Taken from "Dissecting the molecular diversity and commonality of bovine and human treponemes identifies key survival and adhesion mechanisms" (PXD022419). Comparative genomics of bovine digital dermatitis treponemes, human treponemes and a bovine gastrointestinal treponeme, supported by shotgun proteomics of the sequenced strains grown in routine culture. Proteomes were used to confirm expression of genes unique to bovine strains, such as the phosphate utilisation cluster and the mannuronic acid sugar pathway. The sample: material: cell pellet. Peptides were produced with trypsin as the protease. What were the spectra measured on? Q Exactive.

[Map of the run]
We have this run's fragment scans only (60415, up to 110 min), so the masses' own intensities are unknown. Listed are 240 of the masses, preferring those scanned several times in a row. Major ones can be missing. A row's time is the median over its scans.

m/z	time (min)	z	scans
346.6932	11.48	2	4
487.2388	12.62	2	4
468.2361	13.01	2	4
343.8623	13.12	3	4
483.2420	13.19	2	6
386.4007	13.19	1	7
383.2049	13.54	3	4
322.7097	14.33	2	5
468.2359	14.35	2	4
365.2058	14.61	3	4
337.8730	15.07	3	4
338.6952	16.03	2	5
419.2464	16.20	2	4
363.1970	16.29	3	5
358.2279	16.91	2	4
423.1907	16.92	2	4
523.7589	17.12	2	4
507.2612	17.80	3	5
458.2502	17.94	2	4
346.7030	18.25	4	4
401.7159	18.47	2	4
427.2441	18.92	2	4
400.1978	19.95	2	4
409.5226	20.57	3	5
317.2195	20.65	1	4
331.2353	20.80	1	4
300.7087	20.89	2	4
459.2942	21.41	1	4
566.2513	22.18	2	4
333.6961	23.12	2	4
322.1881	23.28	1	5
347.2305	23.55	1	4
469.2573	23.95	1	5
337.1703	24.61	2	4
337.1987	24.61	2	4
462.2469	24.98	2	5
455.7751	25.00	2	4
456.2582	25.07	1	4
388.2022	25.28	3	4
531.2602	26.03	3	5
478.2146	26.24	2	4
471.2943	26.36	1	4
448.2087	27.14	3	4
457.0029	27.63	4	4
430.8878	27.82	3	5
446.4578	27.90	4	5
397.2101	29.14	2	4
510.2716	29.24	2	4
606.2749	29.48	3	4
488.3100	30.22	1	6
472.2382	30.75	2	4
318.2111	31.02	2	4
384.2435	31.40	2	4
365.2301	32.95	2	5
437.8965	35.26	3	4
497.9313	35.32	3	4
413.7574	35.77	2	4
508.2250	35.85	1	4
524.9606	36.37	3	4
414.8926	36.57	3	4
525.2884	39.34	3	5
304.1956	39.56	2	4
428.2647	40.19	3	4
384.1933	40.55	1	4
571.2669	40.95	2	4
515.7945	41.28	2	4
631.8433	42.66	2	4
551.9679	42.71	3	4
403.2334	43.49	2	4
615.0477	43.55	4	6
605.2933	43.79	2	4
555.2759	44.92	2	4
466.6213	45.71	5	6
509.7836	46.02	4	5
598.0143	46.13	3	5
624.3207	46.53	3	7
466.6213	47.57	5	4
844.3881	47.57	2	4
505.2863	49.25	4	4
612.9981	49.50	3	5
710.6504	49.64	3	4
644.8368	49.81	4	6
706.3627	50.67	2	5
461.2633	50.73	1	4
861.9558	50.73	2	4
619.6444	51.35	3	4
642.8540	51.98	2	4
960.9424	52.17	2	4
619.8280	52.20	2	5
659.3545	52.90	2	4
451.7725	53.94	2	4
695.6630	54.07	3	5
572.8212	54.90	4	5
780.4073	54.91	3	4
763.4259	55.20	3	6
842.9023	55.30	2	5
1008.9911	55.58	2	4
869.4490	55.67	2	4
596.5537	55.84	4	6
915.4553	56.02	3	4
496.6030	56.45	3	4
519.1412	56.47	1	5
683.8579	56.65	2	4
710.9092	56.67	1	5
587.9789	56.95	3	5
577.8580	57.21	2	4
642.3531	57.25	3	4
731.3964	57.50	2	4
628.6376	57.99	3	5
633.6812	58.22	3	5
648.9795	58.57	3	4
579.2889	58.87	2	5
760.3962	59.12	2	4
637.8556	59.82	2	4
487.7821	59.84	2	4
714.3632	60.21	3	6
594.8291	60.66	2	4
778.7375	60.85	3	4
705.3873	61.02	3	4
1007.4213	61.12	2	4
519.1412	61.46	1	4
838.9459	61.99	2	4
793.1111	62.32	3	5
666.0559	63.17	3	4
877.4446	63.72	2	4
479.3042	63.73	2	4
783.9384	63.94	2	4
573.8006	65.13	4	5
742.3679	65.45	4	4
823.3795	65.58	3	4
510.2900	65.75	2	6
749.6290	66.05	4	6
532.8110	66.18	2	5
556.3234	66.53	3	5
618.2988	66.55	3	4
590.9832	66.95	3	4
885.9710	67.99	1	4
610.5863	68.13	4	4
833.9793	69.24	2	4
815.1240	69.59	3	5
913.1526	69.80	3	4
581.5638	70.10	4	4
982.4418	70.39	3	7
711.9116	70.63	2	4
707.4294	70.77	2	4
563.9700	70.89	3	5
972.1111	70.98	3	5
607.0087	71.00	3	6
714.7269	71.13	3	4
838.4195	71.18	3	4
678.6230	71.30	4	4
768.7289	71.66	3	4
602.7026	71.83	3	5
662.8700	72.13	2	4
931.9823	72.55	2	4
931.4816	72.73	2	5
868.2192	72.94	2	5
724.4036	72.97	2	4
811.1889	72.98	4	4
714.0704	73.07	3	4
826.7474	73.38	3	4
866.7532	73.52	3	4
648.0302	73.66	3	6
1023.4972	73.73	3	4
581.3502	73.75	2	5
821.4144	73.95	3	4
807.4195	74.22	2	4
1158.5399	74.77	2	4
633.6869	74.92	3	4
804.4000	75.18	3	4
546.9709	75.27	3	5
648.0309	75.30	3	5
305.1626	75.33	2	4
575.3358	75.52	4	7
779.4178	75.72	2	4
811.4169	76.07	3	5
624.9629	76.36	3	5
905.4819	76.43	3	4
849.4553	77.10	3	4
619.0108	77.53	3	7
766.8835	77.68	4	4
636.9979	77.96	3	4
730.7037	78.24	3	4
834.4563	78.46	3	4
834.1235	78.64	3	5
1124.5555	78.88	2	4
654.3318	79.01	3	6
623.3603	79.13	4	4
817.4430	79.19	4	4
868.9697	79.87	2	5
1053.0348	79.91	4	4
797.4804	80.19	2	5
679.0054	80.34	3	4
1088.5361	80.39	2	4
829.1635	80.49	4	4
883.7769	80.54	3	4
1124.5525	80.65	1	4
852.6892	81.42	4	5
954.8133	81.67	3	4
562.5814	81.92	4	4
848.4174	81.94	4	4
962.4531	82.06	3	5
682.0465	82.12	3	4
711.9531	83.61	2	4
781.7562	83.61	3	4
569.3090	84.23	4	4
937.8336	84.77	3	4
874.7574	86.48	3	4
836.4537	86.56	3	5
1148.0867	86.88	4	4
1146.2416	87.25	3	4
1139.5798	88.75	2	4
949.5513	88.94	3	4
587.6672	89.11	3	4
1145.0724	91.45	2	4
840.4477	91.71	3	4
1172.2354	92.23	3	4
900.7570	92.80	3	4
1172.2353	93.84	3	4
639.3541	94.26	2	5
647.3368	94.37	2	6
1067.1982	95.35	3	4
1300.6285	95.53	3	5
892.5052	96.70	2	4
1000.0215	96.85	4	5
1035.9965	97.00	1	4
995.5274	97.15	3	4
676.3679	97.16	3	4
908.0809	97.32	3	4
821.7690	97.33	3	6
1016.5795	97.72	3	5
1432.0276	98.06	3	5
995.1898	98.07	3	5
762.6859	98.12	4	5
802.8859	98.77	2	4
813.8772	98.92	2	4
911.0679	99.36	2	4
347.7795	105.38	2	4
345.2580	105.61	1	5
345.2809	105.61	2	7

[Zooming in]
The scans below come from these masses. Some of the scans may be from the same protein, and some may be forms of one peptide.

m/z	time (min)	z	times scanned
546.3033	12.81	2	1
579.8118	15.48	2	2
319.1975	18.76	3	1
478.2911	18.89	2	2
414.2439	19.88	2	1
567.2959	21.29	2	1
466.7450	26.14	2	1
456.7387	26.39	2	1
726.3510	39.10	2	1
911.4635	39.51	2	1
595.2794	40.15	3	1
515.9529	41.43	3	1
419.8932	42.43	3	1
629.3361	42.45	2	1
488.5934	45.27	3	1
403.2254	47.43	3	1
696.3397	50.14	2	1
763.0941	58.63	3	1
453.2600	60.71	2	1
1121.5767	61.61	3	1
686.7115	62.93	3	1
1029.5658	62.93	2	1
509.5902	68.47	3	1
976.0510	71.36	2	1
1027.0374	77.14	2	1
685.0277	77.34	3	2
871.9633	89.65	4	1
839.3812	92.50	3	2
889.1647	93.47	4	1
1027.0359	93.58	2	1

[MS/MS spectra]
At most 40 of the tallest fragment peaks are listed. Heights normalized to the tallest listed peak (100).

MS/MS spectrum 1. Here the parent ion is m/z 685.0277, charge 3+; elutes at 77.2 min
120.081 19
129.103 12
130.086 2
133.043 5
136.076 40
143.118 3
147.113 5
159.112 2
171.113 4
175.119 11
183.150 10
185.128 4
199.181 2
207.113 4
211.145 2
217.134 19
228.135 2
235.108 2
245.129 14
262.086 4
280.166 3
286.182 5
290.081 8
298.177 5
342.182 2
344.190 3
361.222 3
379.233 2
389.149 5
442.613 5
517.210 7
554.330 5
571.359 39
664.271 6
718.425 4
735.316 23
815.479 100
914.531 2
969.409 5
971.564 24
Interpreted peaks: {"175.119": "y1", "361.222": "y3", "571.359": "y5", "286.182": "y5²⁺", "718.425": "y6", "815.479": "y7", "914.531": "y8", "971.564": "y9", "290.081": "b2", "389.149": "b3", "517.210": "b4", "664.271": "b5", "735.316": "b6", "969.409": "b8", "344.190": "y3-NH3", "554.330": "y5-NH3", "133.043": "a1", "262.086": "a2", "143.118": "internal IG-CO", "171.113": "internal IG", "183.150": "internal PI-CO", "185.128": "internal AI", "207.113": "internal AY-CO", "211.145": "internal PI", "217.134": "internal PF-CO", "228.135": "internal VQ", "235.108": "internal AY", "245.129": "internal PF", "280.166": "internal PIS-H2O", "298.177": "internal PIS", "342.182": "internal PFP", "120.081": "immonium F", "136.076": "immonium Y"}
Proposed sequence: C[+57.0215]EVQFAYAIGVPFPISVR 0.99
Source protein: S-adenosylmethionine synthase (metK, A0A0B7GQP7, Treponema phagedenis)

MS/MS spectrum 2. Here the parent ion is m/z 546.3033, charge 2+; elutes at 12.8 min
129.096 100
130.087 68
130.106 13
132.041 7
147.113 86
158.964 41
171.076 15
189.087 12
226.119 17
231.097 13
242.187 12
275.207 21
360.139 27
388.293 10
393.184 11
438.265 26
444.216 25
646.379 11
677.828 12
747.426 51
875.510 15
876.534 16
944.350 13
Interpreted peaks: {"147.113": "y1", "275.207": "y2", "388.293": "y3", "646.379": "y5", "747.426": "y6", "875.510": "y7", "438.265": "y7²⁺", "130.087": "y1-NH3", "189.087": "a2", "231.097": "internal TE", "242.187": "internal LK", "360.139": "internal TEE"}
Proposed sequence: TDKTEELKK 0.99
Source protein: S-adenosylmethionine synthase (metK, A0A0B7GQP7, Treponema phagedenis)

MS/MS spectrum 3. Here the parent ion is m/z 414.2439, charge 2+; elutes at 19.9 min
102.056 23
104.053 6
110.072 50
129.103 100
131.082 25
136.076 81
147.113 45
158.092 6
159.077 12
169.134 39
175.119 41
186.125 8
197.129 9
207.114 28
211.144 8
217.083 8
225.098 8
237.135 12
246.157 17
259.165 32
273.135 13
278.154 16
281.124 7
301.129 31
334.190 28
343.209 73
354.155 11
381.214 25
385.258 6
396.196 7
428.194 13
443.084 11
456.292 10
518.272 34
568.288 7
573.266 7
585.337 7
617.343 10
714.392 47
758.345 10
Interpreted peaks: {"147.113": "y1", "381.214": "y3", "518.272": "y4", "617.343": "y5", "714.392": "y6", "211.144": "b2", "129.103": "y1-H2O", "334.190": "internal PVH", "568.288": "internal PVHYA", "110.072": "immonium H", "136.076": "immonium Y"}
Proposed sequence: IPVHYAK 0.99
Source protein: Protein translocase subunit SecY (secY, A0AA87NS09, Treponema medium)

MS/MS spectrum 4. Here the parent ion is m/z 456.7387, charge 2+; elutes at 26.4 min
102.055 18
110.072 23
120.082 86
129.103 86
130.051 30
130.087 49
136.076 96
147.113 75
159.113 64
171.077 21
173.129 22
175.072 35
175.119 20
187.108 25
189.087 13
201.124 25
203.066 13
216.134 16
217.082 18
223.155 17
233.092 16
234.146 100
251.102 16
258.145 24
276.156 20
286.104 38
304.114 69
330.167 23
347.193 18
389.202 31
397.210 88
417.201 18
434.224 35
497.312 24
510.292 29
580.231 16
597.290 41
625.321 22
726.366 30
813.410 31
Interpreted peaks: {"147.113": "y1", "234.146": "y2", "397.210": "y3", "510.292": "y4", "625.321": "y5", "726.366": "y6", "813.410": "y7", "187.108": "b2", "129.103": "y1-H2O", "130.087": "y1-NH3", "216.134": "y2-H2O", "159.113": "a2", "171.077": "internal ST-H2O", "189.087": "internal ST", "217.082": "internal TD", "233.092": "internal YS-H2O", "251.102": "internal YS", "286.104": "internal STD-H2O", "304.114": "internal STD", "330.167": "internal TDI", "417.201": "internal STDI", "136.076": "immonium Y"}
Proposed sequence: VSTDIYSK 0.99
Source protein: S46 family peptidase (FUT82_12200, A0A0B7GRI3, Treponema phagedenis)

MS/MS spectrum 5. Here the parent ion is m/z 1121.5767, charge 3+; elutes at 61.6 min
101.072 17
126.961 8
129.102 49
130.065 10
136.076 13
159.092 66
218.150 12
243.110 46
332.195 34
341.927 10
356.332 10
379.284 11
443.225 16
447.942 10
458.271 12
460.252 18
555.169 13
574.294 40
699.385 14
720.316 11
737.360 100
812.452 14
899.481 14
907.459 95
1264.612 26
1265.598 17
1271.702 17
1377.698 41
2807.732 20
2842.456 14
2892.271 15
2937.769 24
Interpreted peaks: {"218.150": "y2", "332.195": "y3", "460.252": "y4", "574.294": "y5", "737.360": "y6", "907.459": "y8", "1264.612": "y11", "1377.698": "y12", "699.385": "b6", "812.452": "b7", "899.481": "b8", "1271.702": "b12", "129.102": "y1-H2O", "443.225": "y4-NH3", "243.110": "internal QN", "101.072": "immonium Q", "136.076": "immonium Y", "159.092": "immonium W"}
Proposed sequence: IKNTQNLSSTLAWNQQSAIDELGIYNQNAK 0.90
Source protein: S46 family peptidase (FUT82_12200, A0A0B7GRI3, Treponema phagedenis)

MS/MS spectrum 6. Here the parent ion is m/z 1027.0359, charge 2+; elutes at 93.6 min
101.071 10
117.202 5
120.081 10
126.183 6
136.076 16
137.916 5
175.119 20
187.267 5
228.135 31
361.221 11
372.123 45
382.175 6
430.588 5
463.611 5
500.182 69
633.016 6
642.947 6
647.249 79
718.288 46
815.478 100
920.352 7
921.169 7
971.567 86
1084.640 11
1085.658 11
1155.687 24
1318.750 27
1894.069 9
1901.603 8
The same neutral mass as scan 1, at another charge, but 16 min later. Recurring here: scan 1's y1, y3, y7 and y9.
Interpreted peaks: {"175.119": "y1", "361.221": "y3", "815.478": "y7", "971.567": "y9", "1155.687": "y11", "1318.750": "y12", "500.182": "b4-NH3", "647.249": "b5-NH3", "718.288": "b6-NH3", "228.135": "internal VQ", "382.175": "internal FAY", "101.071": "immonium Q", "120.081": "immonium F", "136.076": "immonium Y"}
Proposed sequence: C[+57.0215]EVQFAYAIGVPFPISVR 0.90
Source protein: S-adenosylmethionine synthase (metK, A0A0B7GQP7, Treponema phagedenis)

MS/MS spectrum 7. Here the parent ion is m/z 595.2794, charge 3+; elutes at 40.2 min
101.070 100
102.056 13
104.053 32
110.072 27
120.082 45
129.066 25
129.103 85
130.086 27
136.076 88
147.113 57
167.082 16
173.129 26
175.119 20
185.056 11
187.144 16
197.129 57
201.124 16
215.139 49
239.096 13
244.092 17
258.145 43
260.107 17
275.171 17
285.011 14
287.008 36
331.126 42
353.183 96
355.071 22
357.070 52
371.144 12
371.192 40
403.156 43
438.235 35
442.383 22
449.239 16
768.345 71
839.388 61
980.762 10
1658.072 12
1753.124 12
Interpreted peaks: {"147.113": "y1", "275.171": "y2", "438.235": "y3", "768.345": "y6", "839.388": "y7", "371.192": "b3", "129.103": "y1-H2O", "130.086": "y1-NH3", "258.145": "y2-NH3", "353.183": "b3-H2O", "102.056": "a1", "215.139": "a2", "244.092": "internal NE", "260.107": "internal QM", "331.126": "internal QSD", "101.070": "immonium Q", "104.053": "immonium M", "136.076": "immonium Y"}
Proposed sequence: EIQMQSDIASNEYQK 0.90
Source protein: S46 family peptidase (FUT82_12200, A0A0B7GRI3, Treponema phagedenis)

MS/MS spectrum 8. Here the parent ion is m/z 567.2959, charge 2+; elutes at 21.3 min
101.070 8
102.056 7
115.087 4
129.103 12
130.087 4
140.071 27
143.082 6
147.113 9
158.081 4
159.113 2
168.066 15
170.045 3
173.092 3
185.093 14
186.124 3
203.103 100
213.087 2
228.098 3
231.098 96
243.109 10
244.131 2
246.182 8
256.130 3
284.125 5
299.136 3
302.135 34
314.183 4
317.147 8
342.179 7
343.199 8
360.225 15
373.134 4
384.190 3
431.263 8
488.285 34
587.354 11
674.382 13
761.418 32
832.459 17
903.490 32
Interpreted peaks: {"147.113": "y1", "246.182": "y2", "360.225": "y3", "431.263": "y4", "488.285": "y5", "587.354": "y6", "674.382": "y7", "761.418": "y8", "832.459": "y9", "903.490": "y10", "231.098": "b2", "302.135": "b3", "129.103": "y1-H2O", "130.087": "y1-NH3", "343.199": "y3-NH3", "213.087": "b2-H2O", "284.125": "b3-H2O", "203.103": "a2", "115.087": "internal AA-CO", "143.082": "internal AA", "243.109": "internal GAN", "244.131": "internal SVG", "317.147": "internal AASS", "342.179": "internal VGAN", "102.056": "immonium E"}
Proposed sequence: TEAASSVGANVK 0.99
Source protein: S46 family peptidase (FUT82_12200, A0A0B7GRI3, Treponema phagedenis)

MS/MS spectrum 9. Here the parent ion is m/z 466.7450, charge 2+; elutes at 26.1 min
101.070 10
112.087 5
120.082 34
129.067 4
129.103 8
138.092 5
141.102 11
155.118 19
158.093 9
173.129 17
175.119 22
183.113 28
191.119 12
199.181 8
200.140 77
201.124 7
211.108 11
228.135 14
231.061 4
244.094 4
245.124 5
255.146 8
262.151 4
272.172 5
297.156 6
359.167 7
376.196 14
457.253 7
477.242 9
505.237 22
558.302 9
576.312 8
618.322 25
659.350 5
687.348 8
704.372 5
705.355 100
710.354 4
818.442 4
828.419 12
Interpreted peaks: {"175.119": "y1", "262.151": "y2", "376.196": "y3", "505.237": "y4", "618.322": "y5", "705.355": "y6", "818.442": "y7", "228.135": "b2", "158.093": "y1-NH3", "245.124": "y2-NH3", "359.167": "y3-NH3", "687.348": "y6-H2O", "211.108": "b2-NH3", "297.156": "b3-H2O", "200.140": "a2", "173.129": "internal LS-CO", "183.113": "internal LS-H2O", "201.124": "internal LS", "244.094": "internal EN", "112.087": "immonium R-NH3"}
Proposed sequence: NLSIENSR 0.99
Source protein: S46 family peptidase (FUT82_12200, A0A0B7GRI3, Treponema phagedenis)

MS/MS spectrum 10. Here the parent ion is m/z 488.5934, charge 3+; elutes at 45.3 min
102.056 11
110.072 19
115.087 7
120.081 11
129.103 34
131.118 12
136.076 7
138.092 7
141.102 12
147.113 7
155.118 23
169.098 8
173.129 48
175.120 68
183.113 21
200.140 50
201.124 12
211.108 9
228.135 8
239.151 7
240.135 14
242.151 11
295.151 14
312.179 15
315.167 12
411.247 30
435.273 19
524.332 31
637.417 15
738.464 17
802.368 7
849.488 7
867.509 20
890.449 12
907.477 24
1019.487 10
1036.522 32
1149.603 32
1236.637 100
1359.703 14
Against scan 9, this peptide measures about 531.28 Da heavier. Shared peaks include that scan's b2 and y1. Shifted by that mass: scan 9's y3 to 907.477 (y7 here), y4 to 1036.522 (y8 here), y5 to 1149.603 (y9 here), y6 to 1236.637 (y10 here).
Interpreted peaks: {"175.120": "y1", "435.273": "y3", "907.477": "y7", "1036.522": "y8", "1149.603": "y9", "1236.637": "y10", "228.135": "b2", "315.167": "b3", "890.449": "y7-NH3", "1019.487": "y8-NH3", "211.108": "b2-NH3", "200.140": "a2", "173.129": "internal LS-CO", "183.113": "internal LS-H2O", "201.124": "internal LS", "102.056": "immonium E", "120.081": "immonium F"}
Proposed sequence: NLSIENSRDFLR 0.99
Source protein: S46 family peptidase (FUT82_12200, A0A0B7GRI3, Treponema phagedenis)
Probably mixed in: LQKPAAC[+57.0215]NSIETLLVHR (4+), giving b2 242.151, y2 312.179, y3 411.247, y4 524.332, y5 637.417, y6 738.464, y7 867.509

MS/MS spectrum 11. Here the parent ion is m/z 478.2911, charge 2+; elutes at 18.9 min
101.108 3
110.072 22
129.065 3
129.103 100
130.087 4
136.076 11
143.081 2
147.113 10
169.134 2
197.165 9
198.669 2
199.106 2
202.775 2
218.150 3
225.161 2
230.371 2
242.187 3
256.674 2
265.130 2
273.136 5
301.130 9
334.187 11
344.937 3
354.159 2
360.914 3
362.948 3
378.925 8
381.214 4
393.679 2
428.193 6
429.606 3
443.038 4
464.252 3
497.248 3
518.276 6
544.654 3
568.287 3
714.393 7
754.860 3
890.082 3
Against scan 3, the neutral mass is about 128.09 Da heavier. Recurring here: scan 3's y1, y3, y4 and y6.
Interpreted peaks: {"147.113": "y1", "218.150": "y2", "381.214": "y3", "518.276": "y4", "714.393": "y6", "242.187": "b2", "129.103": "y1-H2O", "130.087": "y1-NH3", "225.161": "b2-NH3", "101.108": "a1", "334.187": "internal PVH", "568.287": "internal PVHYA", "110.072": "immonium H", "136.076": "immonium Y"}
Proposed sequence: KIPVHYAK 0.99
Source protein: Protein translocase subunit SecY (secY, A0AA87NS09, Treponema medium)

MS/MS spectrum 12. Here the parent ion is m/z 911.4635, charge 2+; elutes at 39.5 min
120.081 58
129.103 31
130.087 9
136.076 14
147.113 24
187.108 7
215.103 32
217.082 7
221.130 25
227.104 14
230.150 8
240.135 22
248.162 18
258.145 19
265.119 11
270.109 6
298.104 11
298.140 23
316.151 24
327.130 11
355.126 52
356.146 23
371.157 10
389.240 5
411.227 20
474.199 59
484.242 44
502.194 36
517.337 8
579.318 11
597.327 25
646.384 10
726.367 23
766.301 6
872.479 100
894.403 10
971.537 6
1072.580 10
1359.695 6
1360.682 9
Interpreted peaks: {"147.113": "y1", "389.240": "y3", "517.337": "y4", "646.384": "y5", "872.479": "y7", "971.537": "y8", "1072.580": "y9", "1359.695": "y12", "215.103": "b2", "316.151": "b3", "129.103": "y1-H2O", "130.087": "y1-NH3", "258.145": "y2-H2O", "298.140": "b3-H2O", "187.108": "a2", "217.082": "internal DT", "227.104": "internal PE", "356.146": "internal PEE", "484.242": "internal PEEK", "597.327": "internal PEEKI", "726.367": "internal PEEKIE", "120.081": "immonium F"}
Proposed sequence: VDTFGTETVPEEKIEK 0.99
Source protein: S-adenosylmethionine synthase (metK, A0A0B7GQP7, Treponema phagedenis)

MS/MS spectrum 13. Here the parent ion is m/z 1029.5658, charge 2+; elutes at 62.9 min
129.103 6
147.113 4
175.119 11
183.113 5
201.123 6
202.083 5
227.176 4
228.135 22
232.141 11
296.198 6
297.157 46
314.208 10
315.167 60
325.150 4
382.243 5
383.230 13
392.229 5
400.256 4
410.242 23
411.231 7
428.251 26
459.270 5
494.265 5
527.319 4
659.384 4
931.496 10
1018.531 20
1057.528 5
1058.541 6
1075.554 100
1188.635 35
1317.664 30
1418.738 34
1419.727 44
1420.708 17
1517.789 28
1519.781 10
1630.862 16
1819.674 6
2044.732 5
Interpreted peaks: {"175.119": "y1", "232.141": "y2", "459.270": "y4", "659.384": "y6", "931.496": "y9", "1018.531": "y10", "1075.554": "y11", "1188.635": "y12", "1418.738": "y14", "1517.789": "y15", "228.135": "b2", "315.167": "b3", "428.251": "b4", "297.157": "b3-H2O", "410.242": "b4-H2O", "400.256": "a4", "183.113": "internal SL-H2O", "201.123": "internal SL", "202.083": "internal NS", "227.176": "internal LI", "296.198": "internal SLI-H2O", "314.208": "internal SLI"}
Proposed sequence: LNSLIVTEIGSGNTSINLGR 0.99
Source protein: S46 family peptidase (FUT82_12200, A0A0B7GRI3, Treponema phagedenis)

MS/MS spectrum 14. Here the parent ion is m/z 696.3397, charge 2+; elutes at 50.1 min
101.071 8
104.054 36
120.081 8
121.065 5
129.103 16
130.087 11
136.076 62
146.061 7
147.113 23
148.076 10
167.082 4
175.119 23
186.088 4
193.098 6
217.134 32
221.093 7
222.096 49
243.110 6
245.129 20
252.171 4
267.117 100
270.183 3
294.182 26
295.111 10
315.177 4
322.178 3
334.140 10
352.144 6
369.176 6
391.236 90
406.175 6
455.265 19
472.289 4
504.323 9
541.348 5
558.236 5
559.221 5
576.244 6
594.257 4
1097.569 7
Interpreted peaks: {"147.113": "y1", "294.182": "y2", "391.236": "y3", "504.323": "y4", "1097.569": "y10", "295.111": "b2", "129.103": "y1-H2O", "130.087": "y1-NH3", "267.117": "a2", "186.088": "internal GQ", "193.098": "internal YG-CO", "217.134": "internal PF-CO", "221.093": "internal YG", "243.110": "internal GGQ", "245.129": "internal PF", "406.175": "internal YGGQ", "101.071": "immonium Q", "104.054": "immonium M", "120.081": "immonium F", "136.076": "immonium Y"}
Proposed sequence: MYGGQSTYIPFK 0.90
Source protein: a variant or close relative of Protein translocase subunit SecY (secY, A0AA87NS09, Treponema medium)

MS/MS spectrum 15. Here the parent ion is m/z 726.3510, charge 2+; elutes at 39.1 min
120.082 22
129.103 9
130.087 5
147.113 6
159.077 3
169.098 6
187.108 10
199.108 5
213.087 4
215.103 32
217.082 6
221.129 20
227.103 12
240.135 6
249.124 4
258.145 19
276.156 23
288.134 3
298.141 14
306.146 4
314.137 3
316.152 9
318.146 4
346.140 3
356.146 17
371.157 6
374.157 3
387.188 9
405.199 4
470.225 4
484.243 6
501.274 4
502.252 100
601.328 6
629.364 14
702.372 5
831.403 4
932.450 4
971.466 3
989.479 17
Relative to scan 12, the neutral mass is about 370.22 Da lighter. Shared peaks include that scan's b2, b3 and y1. Shifted by that mass: scan 12's y5 to 276.156 (y2 here), y7 to 502.252 (y4 here), y12 to 989.479 (y9 here).
Interpreted peaks: {"147.113": "y1", "276.156": "y2", "405.199": "y3", "502.252": "y4", "702.372": "y6", "989.479": "y9", "215.103": "b2", "316.152": "b3", "129.103": "y1-H2O", "130.087": "y1-NH3", "258.145": "y2-H2O", "387.188": "y3-H2O", "484.243": "y4-H2O", "971.466": "y9-H2O", "298.141": "b3-H2O", "187.108": "a2", "159.077": "internal GT", "199.108": "internal PE-CO", "217.082": "internal DT", "221.129": "internal TF-CO", "227.103": "internal PE", "249.124": "internal TF", "288.134": "internal TFG-H2O", "306.146": "internal TFG", "356.146": "internal PEE", "120.082": "immonium F"}
Proposed sequence: VDTFGTETVPEEK 0.99
Source protein: S-adenosylmethionine synthase (metK, A0A0B7GQP7, Treponema phagedenis)

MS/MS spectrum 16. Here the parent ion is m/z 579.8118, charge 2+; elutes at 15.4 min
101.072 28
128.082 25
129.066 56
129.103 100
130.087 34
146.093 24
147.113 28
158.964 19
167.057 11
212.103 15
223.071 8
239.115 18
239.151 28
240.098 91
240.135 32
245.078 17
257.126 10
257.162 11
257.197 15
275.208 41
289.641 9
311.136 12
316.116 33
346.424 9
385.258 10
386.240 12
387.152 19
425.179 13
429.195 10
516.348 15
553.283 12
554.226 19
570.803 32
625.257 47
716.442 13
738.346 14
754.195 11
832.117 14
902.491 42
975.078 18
Interpreted peaks: {"147.113": "y1", "275.208": "y2", "516.348": "y4", "716.442": "y6", "902.491": "y8", "257.126": "b2", "129.103": "y1-H2O", "130.087": "y1-NH3", "257.197": "y2-H2O", "385.258": "y3-H2O", "386.240": "y3-NH3", "239.115": "b2-H2O", "240.098": "b2-NH3", "311.136": "b3-NH3", "425.179": "b4-H2O", "554.226": "b5-H2O", "625.257": "b6-H2O", "738.346": "b7-H2O", "101.072": "a1", "570.803": "precursor-H2O²⁺", "245.078": "internal DE", "257.162": "internal QK", "316.116": "internal ADE", "387.152": "internal ADEA"}
Proposed sequence: QQADEALQKK 0.99
Source protein: S46 family peptidase (FUT82_12200, A0A0B7GRI3, Treponema phagedenis)

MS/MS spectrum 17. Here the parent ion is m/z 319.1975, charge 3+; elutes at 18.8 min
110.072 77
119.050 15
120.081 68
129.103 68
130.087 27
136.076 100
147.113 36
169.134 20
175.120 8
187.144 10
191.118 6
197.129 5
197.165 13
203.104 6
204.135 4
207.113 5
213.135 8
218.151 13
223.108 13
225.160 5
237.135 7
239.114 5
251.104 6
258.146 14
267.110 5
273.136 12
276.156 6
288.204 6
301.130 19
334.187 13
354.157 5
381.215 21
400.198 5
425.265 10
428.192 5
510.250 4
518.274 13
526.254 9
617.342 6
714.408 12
The same neutral mass as scan 11, at another charge and at about the same time. Shared peaks include that scan's y1, y2, y3 and y4.
Interpreted peaks: {"147.113": "y1", "218.151": "y2", "381.215": "y3", "518.274": "y4", "617.342": "y5", "129.103": "y1-H2O", "130.087": "y1-NH3", "225.160": "b2-NH3", "169.134": "internal PV-CO", "197.129": "internal PV", "237.135": "internal VH", "273.136": "internal HY-CO", "301.130": "internal HY", "334.187": "internal PVH", "400.198": "internal VHY", "110.072": "immonium H", "136.076": "immonium Y"}
Proposed sequence: KIPVHYAK 0.99
Source protein: Protein translocase subunit SecY (secY, A0AA87NS09, Treponema medium)

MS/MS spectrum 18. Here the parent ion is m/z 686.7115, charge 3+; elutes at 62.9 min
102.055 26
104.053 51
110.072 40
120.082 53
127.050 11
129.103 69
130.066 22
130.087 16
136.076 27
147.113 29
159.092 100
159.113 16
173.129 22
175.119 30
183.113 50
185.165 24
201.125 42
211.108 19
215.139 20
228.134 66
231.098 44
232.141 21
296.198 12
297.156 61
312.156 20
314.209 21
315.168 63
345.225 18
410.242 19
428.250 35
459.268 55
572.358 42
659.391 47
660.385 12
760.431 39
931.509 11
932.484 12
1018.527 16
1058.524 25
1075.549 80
The same neutral mass as scan 13, at another charge and at about the same time. Shared peaks include that scan's b2, b3, b4, y1, y2, y4, y10 and y11.
Interpreted peaks: {"175.119": "y1", "232.141": "y2", "345.225": "y3", "459.268": "y4", "760.431": "y7", "1018.527": "y10", "1075.549": "y11", "228.134": "b2", "315.168": "b3", "428.250": "b4", "1058.524": "y11-NH3", "211.108": "b2-NH3", "297.156": "b3-H2O", "410.242": "b4-H2O", "173.129": "internal SL-CO", "183.113": "internal SL-H2O", "201.125": "internal SL", "231.098": "internal TE", "296.198": "internal SLI-H2O", "314.209": "internal SLI", "102.055": "immonium E"}
Proposed sequence: LNSLIVTEIGSGNTSINLGR 0.99
Source protein: S46 family peptidase (FUT82_12200, A0A0B7GRI3, Treponema phagedenis)

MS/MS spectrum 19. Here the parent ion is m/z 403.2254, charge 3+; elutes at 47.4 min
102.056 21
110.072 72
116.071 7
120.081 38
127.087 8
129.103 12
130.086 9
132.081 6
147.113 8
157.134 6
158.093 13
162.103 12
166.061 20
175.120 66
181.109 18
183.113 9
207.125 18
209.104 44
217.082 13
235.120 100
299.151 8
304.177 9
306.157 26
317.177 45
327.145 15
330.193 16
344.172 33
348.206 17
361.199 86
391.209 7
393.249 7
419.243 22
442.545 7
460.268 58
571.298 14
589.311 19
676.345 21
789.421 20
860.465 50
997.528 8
Interpreted peaks: {"175.120": "y1", "361.199": "y2", "460.268": "y3", "589.311": "y4", "676.345": "y5", "789.421": "y6", "860.465": "y7", "997.528": "y8", "348.206": "b3", "419.243": "b4", "158.093": "y1-NH3", "344.172": "y2-NH3", "571.298": "y4-H2O", "330.193": "b3-H2O", "181.109": "internal HA-CO", "207.125": "internal PH-CO", "209.104": "internal HA", "217.082": "internal SE", "235.120": "internal PH", "306.157": "internal PHA", "102.056": "immonium E", "110.072": "immonium H"}
Proposed sequence: LPHALSEVWR 0.99
Source protein: a variant or close relative of Protein translocase subunit SecY (secY, A0AA87NS09, Treponema medium)

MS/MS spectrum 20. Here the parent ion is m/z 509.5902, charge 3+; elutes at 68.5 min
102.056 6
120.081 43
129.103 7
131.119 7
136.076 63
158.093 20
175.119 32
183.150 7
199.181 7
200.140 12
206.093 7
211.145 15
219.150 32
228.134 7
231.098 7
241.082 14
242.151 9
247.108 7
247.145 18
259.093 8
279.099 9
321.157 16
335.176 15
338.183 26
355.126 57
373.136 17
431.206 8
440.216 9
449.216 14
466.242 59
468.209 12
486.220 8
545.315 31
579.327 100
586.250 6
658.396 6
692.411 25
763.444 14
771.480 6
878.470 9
Interpreted peaks: {"175.119": "y1", "338.183": "y2", "466.242": "y3", "579.327": "y4", "692.411": "y5", "763.444": "y6", "878.470": "y7", "259.093": "b2", "373.136": "b3", "486.220": "b4", "158.093": "y1-NH3", "321.157": "y2-NH3", "449.216": "y3-NH3", "241.082": "b2-H2O", "355.126": "b3-H2O", "468.209": "b4-H2O", "102.056": "a1", "231.098": "a2", "200.140": "internal NL-CO", "228.134": "internal NL", "242.151": "internal LQ", "279.099": "internal YD", "136.076": "immonium Y"}
Proposed sequence: EENLYDALLQYR 0.99
Source protein: S46 family peptidase (FUT82_12200, A0A0B7GRI3, Treponema phagedenis)

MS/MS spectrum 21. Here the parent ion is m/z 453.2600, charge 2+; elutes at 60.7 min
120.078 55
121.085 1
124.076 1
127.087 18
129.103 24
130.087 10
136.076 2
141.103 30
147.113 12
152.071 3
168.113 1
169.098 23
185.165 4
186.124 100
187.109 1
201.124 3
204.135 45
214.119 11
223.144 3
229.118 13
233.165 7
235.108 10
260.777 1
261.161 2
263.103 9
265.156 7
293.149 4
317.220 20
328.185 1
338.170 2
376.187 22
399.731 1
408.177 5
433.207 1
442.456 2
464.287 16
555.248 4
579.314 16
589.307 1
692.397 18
Interpreted peaks: {"147.113": "y1", "204.135": "y2", "317.220": "y3", "464.287": "y4", "579.314": "y5", "692.397": "y6", "214.119": "b2", "129.103": "y1-H2O", "130.087": "y1-NH3", "187.109": "y2-NH3", "186.124": "a2", "201.124": "internal LD-CO", "229.118": "internal LD", "233.165": "internal FL-CO", "235.108": "internal DF-CO", "261.161": "internal FL", "263.103": "internal DF", "328.185": "internal VLD", "376.187": "internal LDF", "433.207": "internal DFLG"}
Proposed sequence: NVLDFLGK 0.99
Source protein: DUF5723 domain-containing protein (FUT82_00655, A0A0B7GU13, Treponema phagedenis)

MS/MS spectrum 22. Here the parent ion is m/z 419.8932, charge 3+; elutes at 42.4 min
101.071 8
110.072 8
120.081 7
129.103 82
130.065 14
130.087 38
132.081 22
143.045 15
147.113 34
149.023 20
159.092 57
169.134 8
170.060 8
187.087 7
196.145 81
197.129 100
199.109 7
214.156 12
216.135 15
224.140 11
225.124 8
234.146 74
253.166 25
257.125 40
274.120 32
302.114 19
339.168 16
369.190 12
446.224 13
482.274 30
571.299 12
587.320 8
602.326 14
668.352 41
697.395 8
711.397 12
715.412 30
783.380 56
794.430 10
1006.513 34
Interpreted peaks: {"147.113": "y1", "234.146": "y2", "446.224": "y4", "602.326": "y5", "715.412": "y6", "129.103": "y1-H2O", "130.087": "y1-NH3", "216.135": "y2-H2O", "697.395": "y6-H2O", "224.140": "b2-H2O", "225.124": "b2-NH3", "339.168": "b3-H2O", "794.430": "b6-H2O", "1006.513": "b8-H2O", "101.071": "a1", "214.156": "a2", "369.190": "internal RPD", "482.274": "internal LRPD", "571.299": "internal DWLR", "159.092": "immonium W"}
Proposed sequence: QIDWLRPDSK 0.99
Source protein: S-adenosylmethionine synthase (metK, A0A0B7GQP7, Treponema phagedenis)

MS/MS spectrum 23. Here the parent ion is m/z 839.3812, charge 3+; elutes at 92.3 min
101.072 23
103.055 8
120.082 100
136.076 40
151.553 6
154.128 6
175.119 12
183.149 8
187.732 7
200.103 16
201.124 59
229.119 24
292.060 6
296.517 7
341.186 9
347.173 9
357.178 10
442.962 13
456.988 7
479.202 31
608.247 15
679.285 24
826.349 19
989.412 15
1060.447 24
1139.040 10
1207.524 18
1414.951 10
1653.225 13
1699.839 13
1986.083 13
Interpreted peaks: {"175.119": "y1", "479.202": "y4", "608.247": "y5", "679.285": "y6", "826.349": "y7", "989.412": "y8", "1060.447": "y9", "1207.524": "y10", "229.119": "b2", "357.178": "b3", "201.124": "a2", "200.103": "internal QA", "101.072": "immonium Q", "120.082": "immonium F", "136.076": "immonium Y"}
Proposed sequence: DLQAAEFSFQTAFAYFAESC[+57.0215]GR 0.90
Source protein: S46 family peptidase (FUT82_12200, A0A0B7GRI3, Treponema phagedenis)

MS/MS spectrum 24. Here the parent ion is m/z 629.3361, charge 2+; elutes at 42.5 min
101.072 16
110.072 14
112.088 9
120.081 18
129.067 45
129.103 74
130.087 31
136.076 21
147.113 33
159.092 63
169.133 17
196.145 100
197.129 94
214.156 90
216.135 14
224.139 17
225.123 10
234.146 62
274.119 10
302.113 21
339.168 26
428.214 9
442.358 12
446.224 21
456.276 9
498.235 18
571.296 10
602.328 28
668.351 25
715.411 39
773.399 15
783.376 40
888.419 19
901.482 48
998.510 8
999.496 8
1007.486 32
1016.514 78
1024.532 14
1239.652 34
The same neutral mass as scan 22, at another charge and at about the same time. Shared peaks include scan 22's y1, y2, y4, y5 and y6.
Interpreted peaks: {"147.113": "y1", "234.146": "y2", "446.224": "y4", "602.328": "y5", "715.411": "y6", "901.482": "y7", "1016.514": "y8", "1024.532": "b8", "129.103": "y1-H2O", "130.087": "y1-NH3", "216.135": "y2-H2O", "428.214": "y4-H2O", "998.510": "y8-H2O", "999.496": "y8-NH3", "224.139": "b2-H2O", "225.123": "b2-NH3", "339.168": "b3-H2O", "1007.486": "b8-NH3", "101.072": "a1", "214.156": "a2", "274.119": "internal DW-CO", "302.113": "internal DW", "456.276": "internal WLR", "571.296": "internal DWLR", "112.088": "immonium R-NH3", "159.092": "immonium W"}
Proposed sequence: QIDWLRPDSK 0.99
Source protein: S-adenosylmethionine synthase (metK, A0A0B7GQP7, Treponema phagedenis)

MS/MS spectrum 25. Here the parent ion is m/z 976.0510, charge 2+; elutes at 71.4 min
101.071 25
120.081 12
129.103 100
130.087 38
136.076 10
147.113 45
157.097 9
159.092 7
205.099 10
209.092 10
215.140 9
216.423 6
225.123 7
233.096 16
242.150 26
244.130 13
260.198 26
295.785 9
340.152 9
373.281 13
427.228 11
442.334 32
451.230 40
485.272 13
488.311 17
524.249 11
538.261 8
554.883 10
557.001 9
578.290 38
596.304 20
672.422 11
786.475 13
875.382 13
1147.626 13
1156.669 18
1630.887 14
Interpreted peaks: {"147.113": "y1", "260.198": "y2", "373.281": "y3", "488.311": "y4", "672.422": "y6", "786.475": "y7", "225.123": "b2", "340.152": "b3", "596.304": "b5", "129.103": "y1-H2O", "130.087": "y1-NH3", "578.290": "b5-H2O", "1147.626": "b10-H2O", "427.228": "internal LQNA", "485.272": "internal LDKQ", "101.071": "immonium Q"}
Proposed sequence: [-17.0265]-QLDKQTVQLQNAIDLLK 0.99
Source protein: S46 family peptidase (FUT82_12200, A0A0B7GRI3, Treponema phagedenis)

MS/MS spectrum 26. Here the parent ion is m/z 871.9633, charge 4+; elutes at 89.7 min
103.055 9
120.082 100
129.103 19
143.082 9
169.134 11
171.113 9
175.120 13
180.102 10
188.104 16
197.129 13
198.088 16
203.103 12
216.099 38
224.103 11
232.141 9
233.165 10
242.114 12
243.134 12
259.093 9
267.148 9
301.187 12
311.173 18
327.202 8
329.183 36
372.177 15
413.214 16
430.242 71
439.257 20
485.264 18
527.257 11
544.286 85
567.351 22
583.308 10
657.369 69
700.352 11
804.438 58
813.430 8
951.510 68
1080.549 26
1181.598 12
Interpreted peaks: {"175.120": "y1", "232.141": "y2", "430.242": "y4", "544.286": "y5", "657.369": "y6", "804.438": "y7", "951.510": "y8", "1080.549": "y9", "1181.598": "y10", "216.099": "b2", "329.183": "b3", "700.352": "b6", "813.430": "b7", "413.214": "y4-NH3", "527.257": "y5-NH3", "198.088": "b2-H2O", "311.173": "b3-H2O", "188.104": "a2", "301.187": "a3", "169.134": "internal PV-CO", "171.113": "internal GL", "197.129": "internal PV", "224.103": "internal PSG-H2O", "242.114": "internal PSG", "243.134": "internal IE", "259.093": "internal EE", "372.177": "internal IEE", "439.257": "internal PVLE", "485.264": "internal LIEE", "583.308": "internal PSGLLD", "120.082": "immonium F"}
Proposed sequence: NTLIEEIIKPVLEPSGLLDNDTEFFINPTGR 0.90
Source protein: S-adenosylmethionine synthase (metK, A0A0B7GQP7, Treponema phagedenis)

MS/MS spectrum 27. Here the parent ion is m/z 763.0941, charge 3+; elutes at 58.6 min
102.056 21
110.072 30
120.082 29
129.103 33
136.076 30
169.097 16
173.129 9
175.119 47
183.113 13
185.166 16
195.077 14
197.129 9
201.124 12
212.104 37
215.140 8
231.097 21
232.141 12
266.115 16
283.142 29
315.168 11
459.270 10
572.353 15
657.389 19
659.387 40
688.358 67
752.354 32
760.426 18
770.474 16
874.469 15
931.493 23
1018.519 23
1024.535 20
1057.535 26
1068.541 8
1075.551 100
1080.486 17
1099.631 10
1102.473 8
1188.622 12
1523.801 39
Against scan 13, the neutral mass is about 229.14 Da heavier. The peaks in common include that scan's y1, y2, y4, y6, y9, y10, y11 and y12. Shifted by that mass: that scan's b4 to 657.389 (b6 here).
Interpreted peaks: {"175.119": "y1", "232.141": "y2", "459.270": "y4", "572.353": "y5", "659.387": "y6", "760.426": "y7", "874.469": "y8", "931.493": "y9", "1018.519": "y10", "1075.551": "y11", "1188.622": "y12", "657.389": "b6", "770.474": "b7", "1099.631": "b10", "1057.535": "y11-H2O", "173.129": "internal SL-CO", "183.113": "internal SL-H2O", "201.124": "internal SL", "231.097": "internal TE", "102.056": "immonium E"}
Proposed sequence: TKLNSLIVTEIGSGNTSINLGR 0.98
Source protein: S46 family peptidase (FUT82_12200, A0A0B7GRI3, Treponema phagedenis)

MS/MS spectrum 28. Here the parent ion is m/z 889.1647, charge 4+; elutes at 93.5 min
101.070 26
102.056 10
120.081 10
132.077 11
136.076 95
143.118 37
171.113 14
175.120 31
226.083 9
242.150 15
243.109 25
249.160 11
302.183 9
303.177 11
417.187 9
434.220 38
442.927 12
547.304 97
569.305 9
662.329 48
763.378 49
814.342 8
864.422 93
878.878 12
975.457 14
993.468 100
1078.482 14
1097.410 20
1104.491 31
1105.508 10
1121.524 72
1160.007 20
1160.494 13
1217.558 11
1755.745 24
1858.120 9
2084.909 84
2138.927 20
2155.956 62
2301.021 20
Interpreted peaks: none made
Proposed sequence: none found

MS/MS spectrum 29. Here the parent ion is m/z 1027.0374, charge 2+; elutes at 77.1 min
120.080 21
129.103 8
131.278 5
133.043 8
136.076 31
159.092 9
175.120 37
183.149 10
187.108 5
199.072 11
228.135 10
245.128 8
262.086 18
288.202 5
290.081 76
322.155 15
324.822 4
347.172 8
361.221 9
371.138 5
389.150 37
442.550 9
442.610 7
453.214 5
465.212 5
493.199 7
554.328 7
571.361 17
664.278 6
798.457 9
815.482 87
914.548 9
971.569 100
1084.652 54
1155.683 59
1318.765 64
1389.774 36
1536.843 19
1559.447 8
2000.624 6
The same neutral mass as scan 1, at another charge and at about the same time. The peaks in common include scan 1's b3, b5, y1, y3, y5, y7, y8 and y9.
Interpreted peaks: {"175.120": "y1", "361.221": "y3", "571.361": "y5", "815.482": "y7", "914.548": "y8", "971.569": "y9", "1084.652": "y10", "1155.683": "y11", "1318.765": "y12", "1389.774": "y13", "1536.843": "y14", "290.081": "b2", "389.150": "b3", "664.278": "b5", "554.328": "y5-NH3", "798.457": "y7-NH3", "371.138": "b3-H2O", "133.043": "a1", "262.086": "a2", "187.108": "internal SV", "228.135": "internal VQ", "245.128": "internal PF", "347.172": "internal QFA", "453.214": "internal FAYA", "120.080": "immonium F", "136.076": "immonium Y"}
Proposed sequence: C[+57.0215]EVQFAYAIGVPFPISVR 0.99
Source protein: S-adenosylmethionine synthase (metK, A0A0B7GQP7, Treponema phagedenis)

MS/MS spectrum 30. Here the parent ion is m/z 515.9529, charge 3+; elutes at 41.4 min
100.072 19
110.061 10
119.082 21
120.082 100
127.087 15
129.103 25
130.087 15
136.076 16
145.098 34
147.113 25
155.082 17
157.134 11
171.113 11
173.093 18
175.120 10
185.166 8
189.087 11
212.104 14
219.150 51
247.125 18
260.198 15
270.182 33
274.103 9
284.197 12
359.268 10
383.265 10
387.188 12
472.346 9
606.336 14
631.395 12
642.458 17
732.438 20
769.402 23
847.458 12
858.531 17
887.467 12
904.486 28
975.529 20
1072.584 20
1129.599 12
Interpreted peaks: {"147.113": "y1", "631.395": "y6", "732.438": "y7", "847.458": "y8", "904.486": "y9", "975.529": "y10", "1072.584": "y11", "1129.599": "y12", "129.103": "y1-H2O", "130.087": "y1-NH3", "887.467": "y9-NH3", "219.150": "a2", "127.087": "internal GP-CO", "155.082": "internal GP", "171.113": "internal IG", "212.104": "internal GGP", "270.182": "internal VIG", "274.103": "internal GDT", "387.188": "internal DTGL", "120.082": "immonium F"}
Proposed sequence: FVIGGPAGDTGLTGRK 0.99
Source protein: S-adenosylmethionine synthase (metK, A0A0B7GQP7, Treponema phagedenis)

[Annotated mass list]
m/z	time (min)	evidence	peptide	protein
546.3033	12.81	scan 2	TDKTEELKK	metK
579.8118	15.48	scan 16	QQADEALQKK	S46 family peptidase (A0A0B7GRI3)
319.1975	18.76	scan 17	KIPVHYAK	secY
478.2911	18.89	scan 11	KIPVHYAK	secY
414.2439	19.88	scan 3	IPVHYAK	secY
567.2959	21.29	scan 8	TEAASSVGANVK	S46 family peptidase (A0A0B7GRI3)
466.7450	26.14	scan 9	NLSIENSR	S46 family peptidase (A0A0B7GRI3)
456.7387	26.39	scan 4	VSTDIYSK	S46 family peptidase (A0A0B7GRI3)
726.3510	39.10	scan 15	VDTFGTETVPEEK	metK
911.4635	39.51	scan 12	VDTFGTETVPEEKIEK	metK
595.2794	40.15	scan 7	EIQMQSDIASNEYQK	S46 family peptidase (A0A0B7GRI3)
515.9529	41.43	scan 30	FVIGGPAGDTGLTGRK	metK
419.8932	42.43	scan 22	QIDWLRPDSK	metK
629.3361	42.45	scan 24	QIDWLRPDSK	metK
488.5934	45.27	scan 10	NLSIENSRDFLR	S46 family peptidase (A0A0B7GRI3)
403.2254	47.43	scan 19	LPHALSEVWR	a variant or close relative of secY
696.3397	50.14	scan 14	MYGGQSTYIPFK	a variant or close relative of secY
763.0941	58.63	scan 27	TKLNSLIVTEIGSGNTSINLGR	S46 family peptidase (A0A0B7GRI3)
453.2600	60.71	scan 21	NVLDFLGK	DUF5723 domain-containing protein (A0A0B7GU13)
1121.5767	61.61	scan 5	IKNTQNLSSTLAWNQQSAIDELGIYNQNAK	S46 family peptidase (A0A0B7GRI3)
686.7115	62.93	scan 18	LNSLIVTEIGSGNTSINLGR	S46 family peptidase (A0A0B7GRI3)
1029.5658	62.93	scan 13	LNSLIVTEIGSGNTSINLGR	S46 family peptidase (A0A0B7GRI3)
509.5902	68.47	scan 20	EENLYDALLQYR	S46 family peptidase (A0A0B7GRI3)
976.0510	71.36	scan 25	[-17.0265]-QLDKQTVQLQNAIDLLK	S46 family peptidase (A0A0B7GRI3)
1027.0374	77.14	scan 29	C[+57.0215]EVQFAYAIGVPFPISVR	metK
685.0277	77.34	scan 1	C[+57.0215]EVQFAYAIGVPFPISVR	metK
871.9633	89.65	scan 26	NTLIEEIIKPVLEPSGLLDNDTEFFINPTGR	metK
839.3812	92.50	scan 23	DLQAAEFSFQTAFAYFAESC[+57.0215]GR	S46 family peptidase (A0A0B7GRI3)
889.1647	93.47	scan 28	unknown	-
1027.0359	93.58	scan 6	C[+57.0215]EVQFAYAIGVPFPISVR	metK

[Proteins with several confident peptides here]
- Scans 1, 2, 6, 12, 15, 22, 24, 26, 29 and 30: 7 peptides of S-adenosylmethionine synthase (metK, A0A0B7GQP7, Treponema phagedenis). These scans cover residues 163-172, 207-253, 302-335 and 378-386 of its 389 residues.
- Scans 3, 11, 14, 17 and 19: 4 peptides of Protein translocase subunit SecY (secY, A0AA87NS09, Treponema medium) or of its close relatives.
- Scans 4, 5, 7, 8, 9, 10, 13, 16, 18, 20, 23, 25 and 27: 12 peptides of S46 family peptidase (FUT82_12200, A0A0B7GRI3, Treponema phagedenis). These scans cover residues 27-38, 47-83, 116-135, 149-158, 225-246, 272-283, 375-391 and 403-432 of its 489 residues.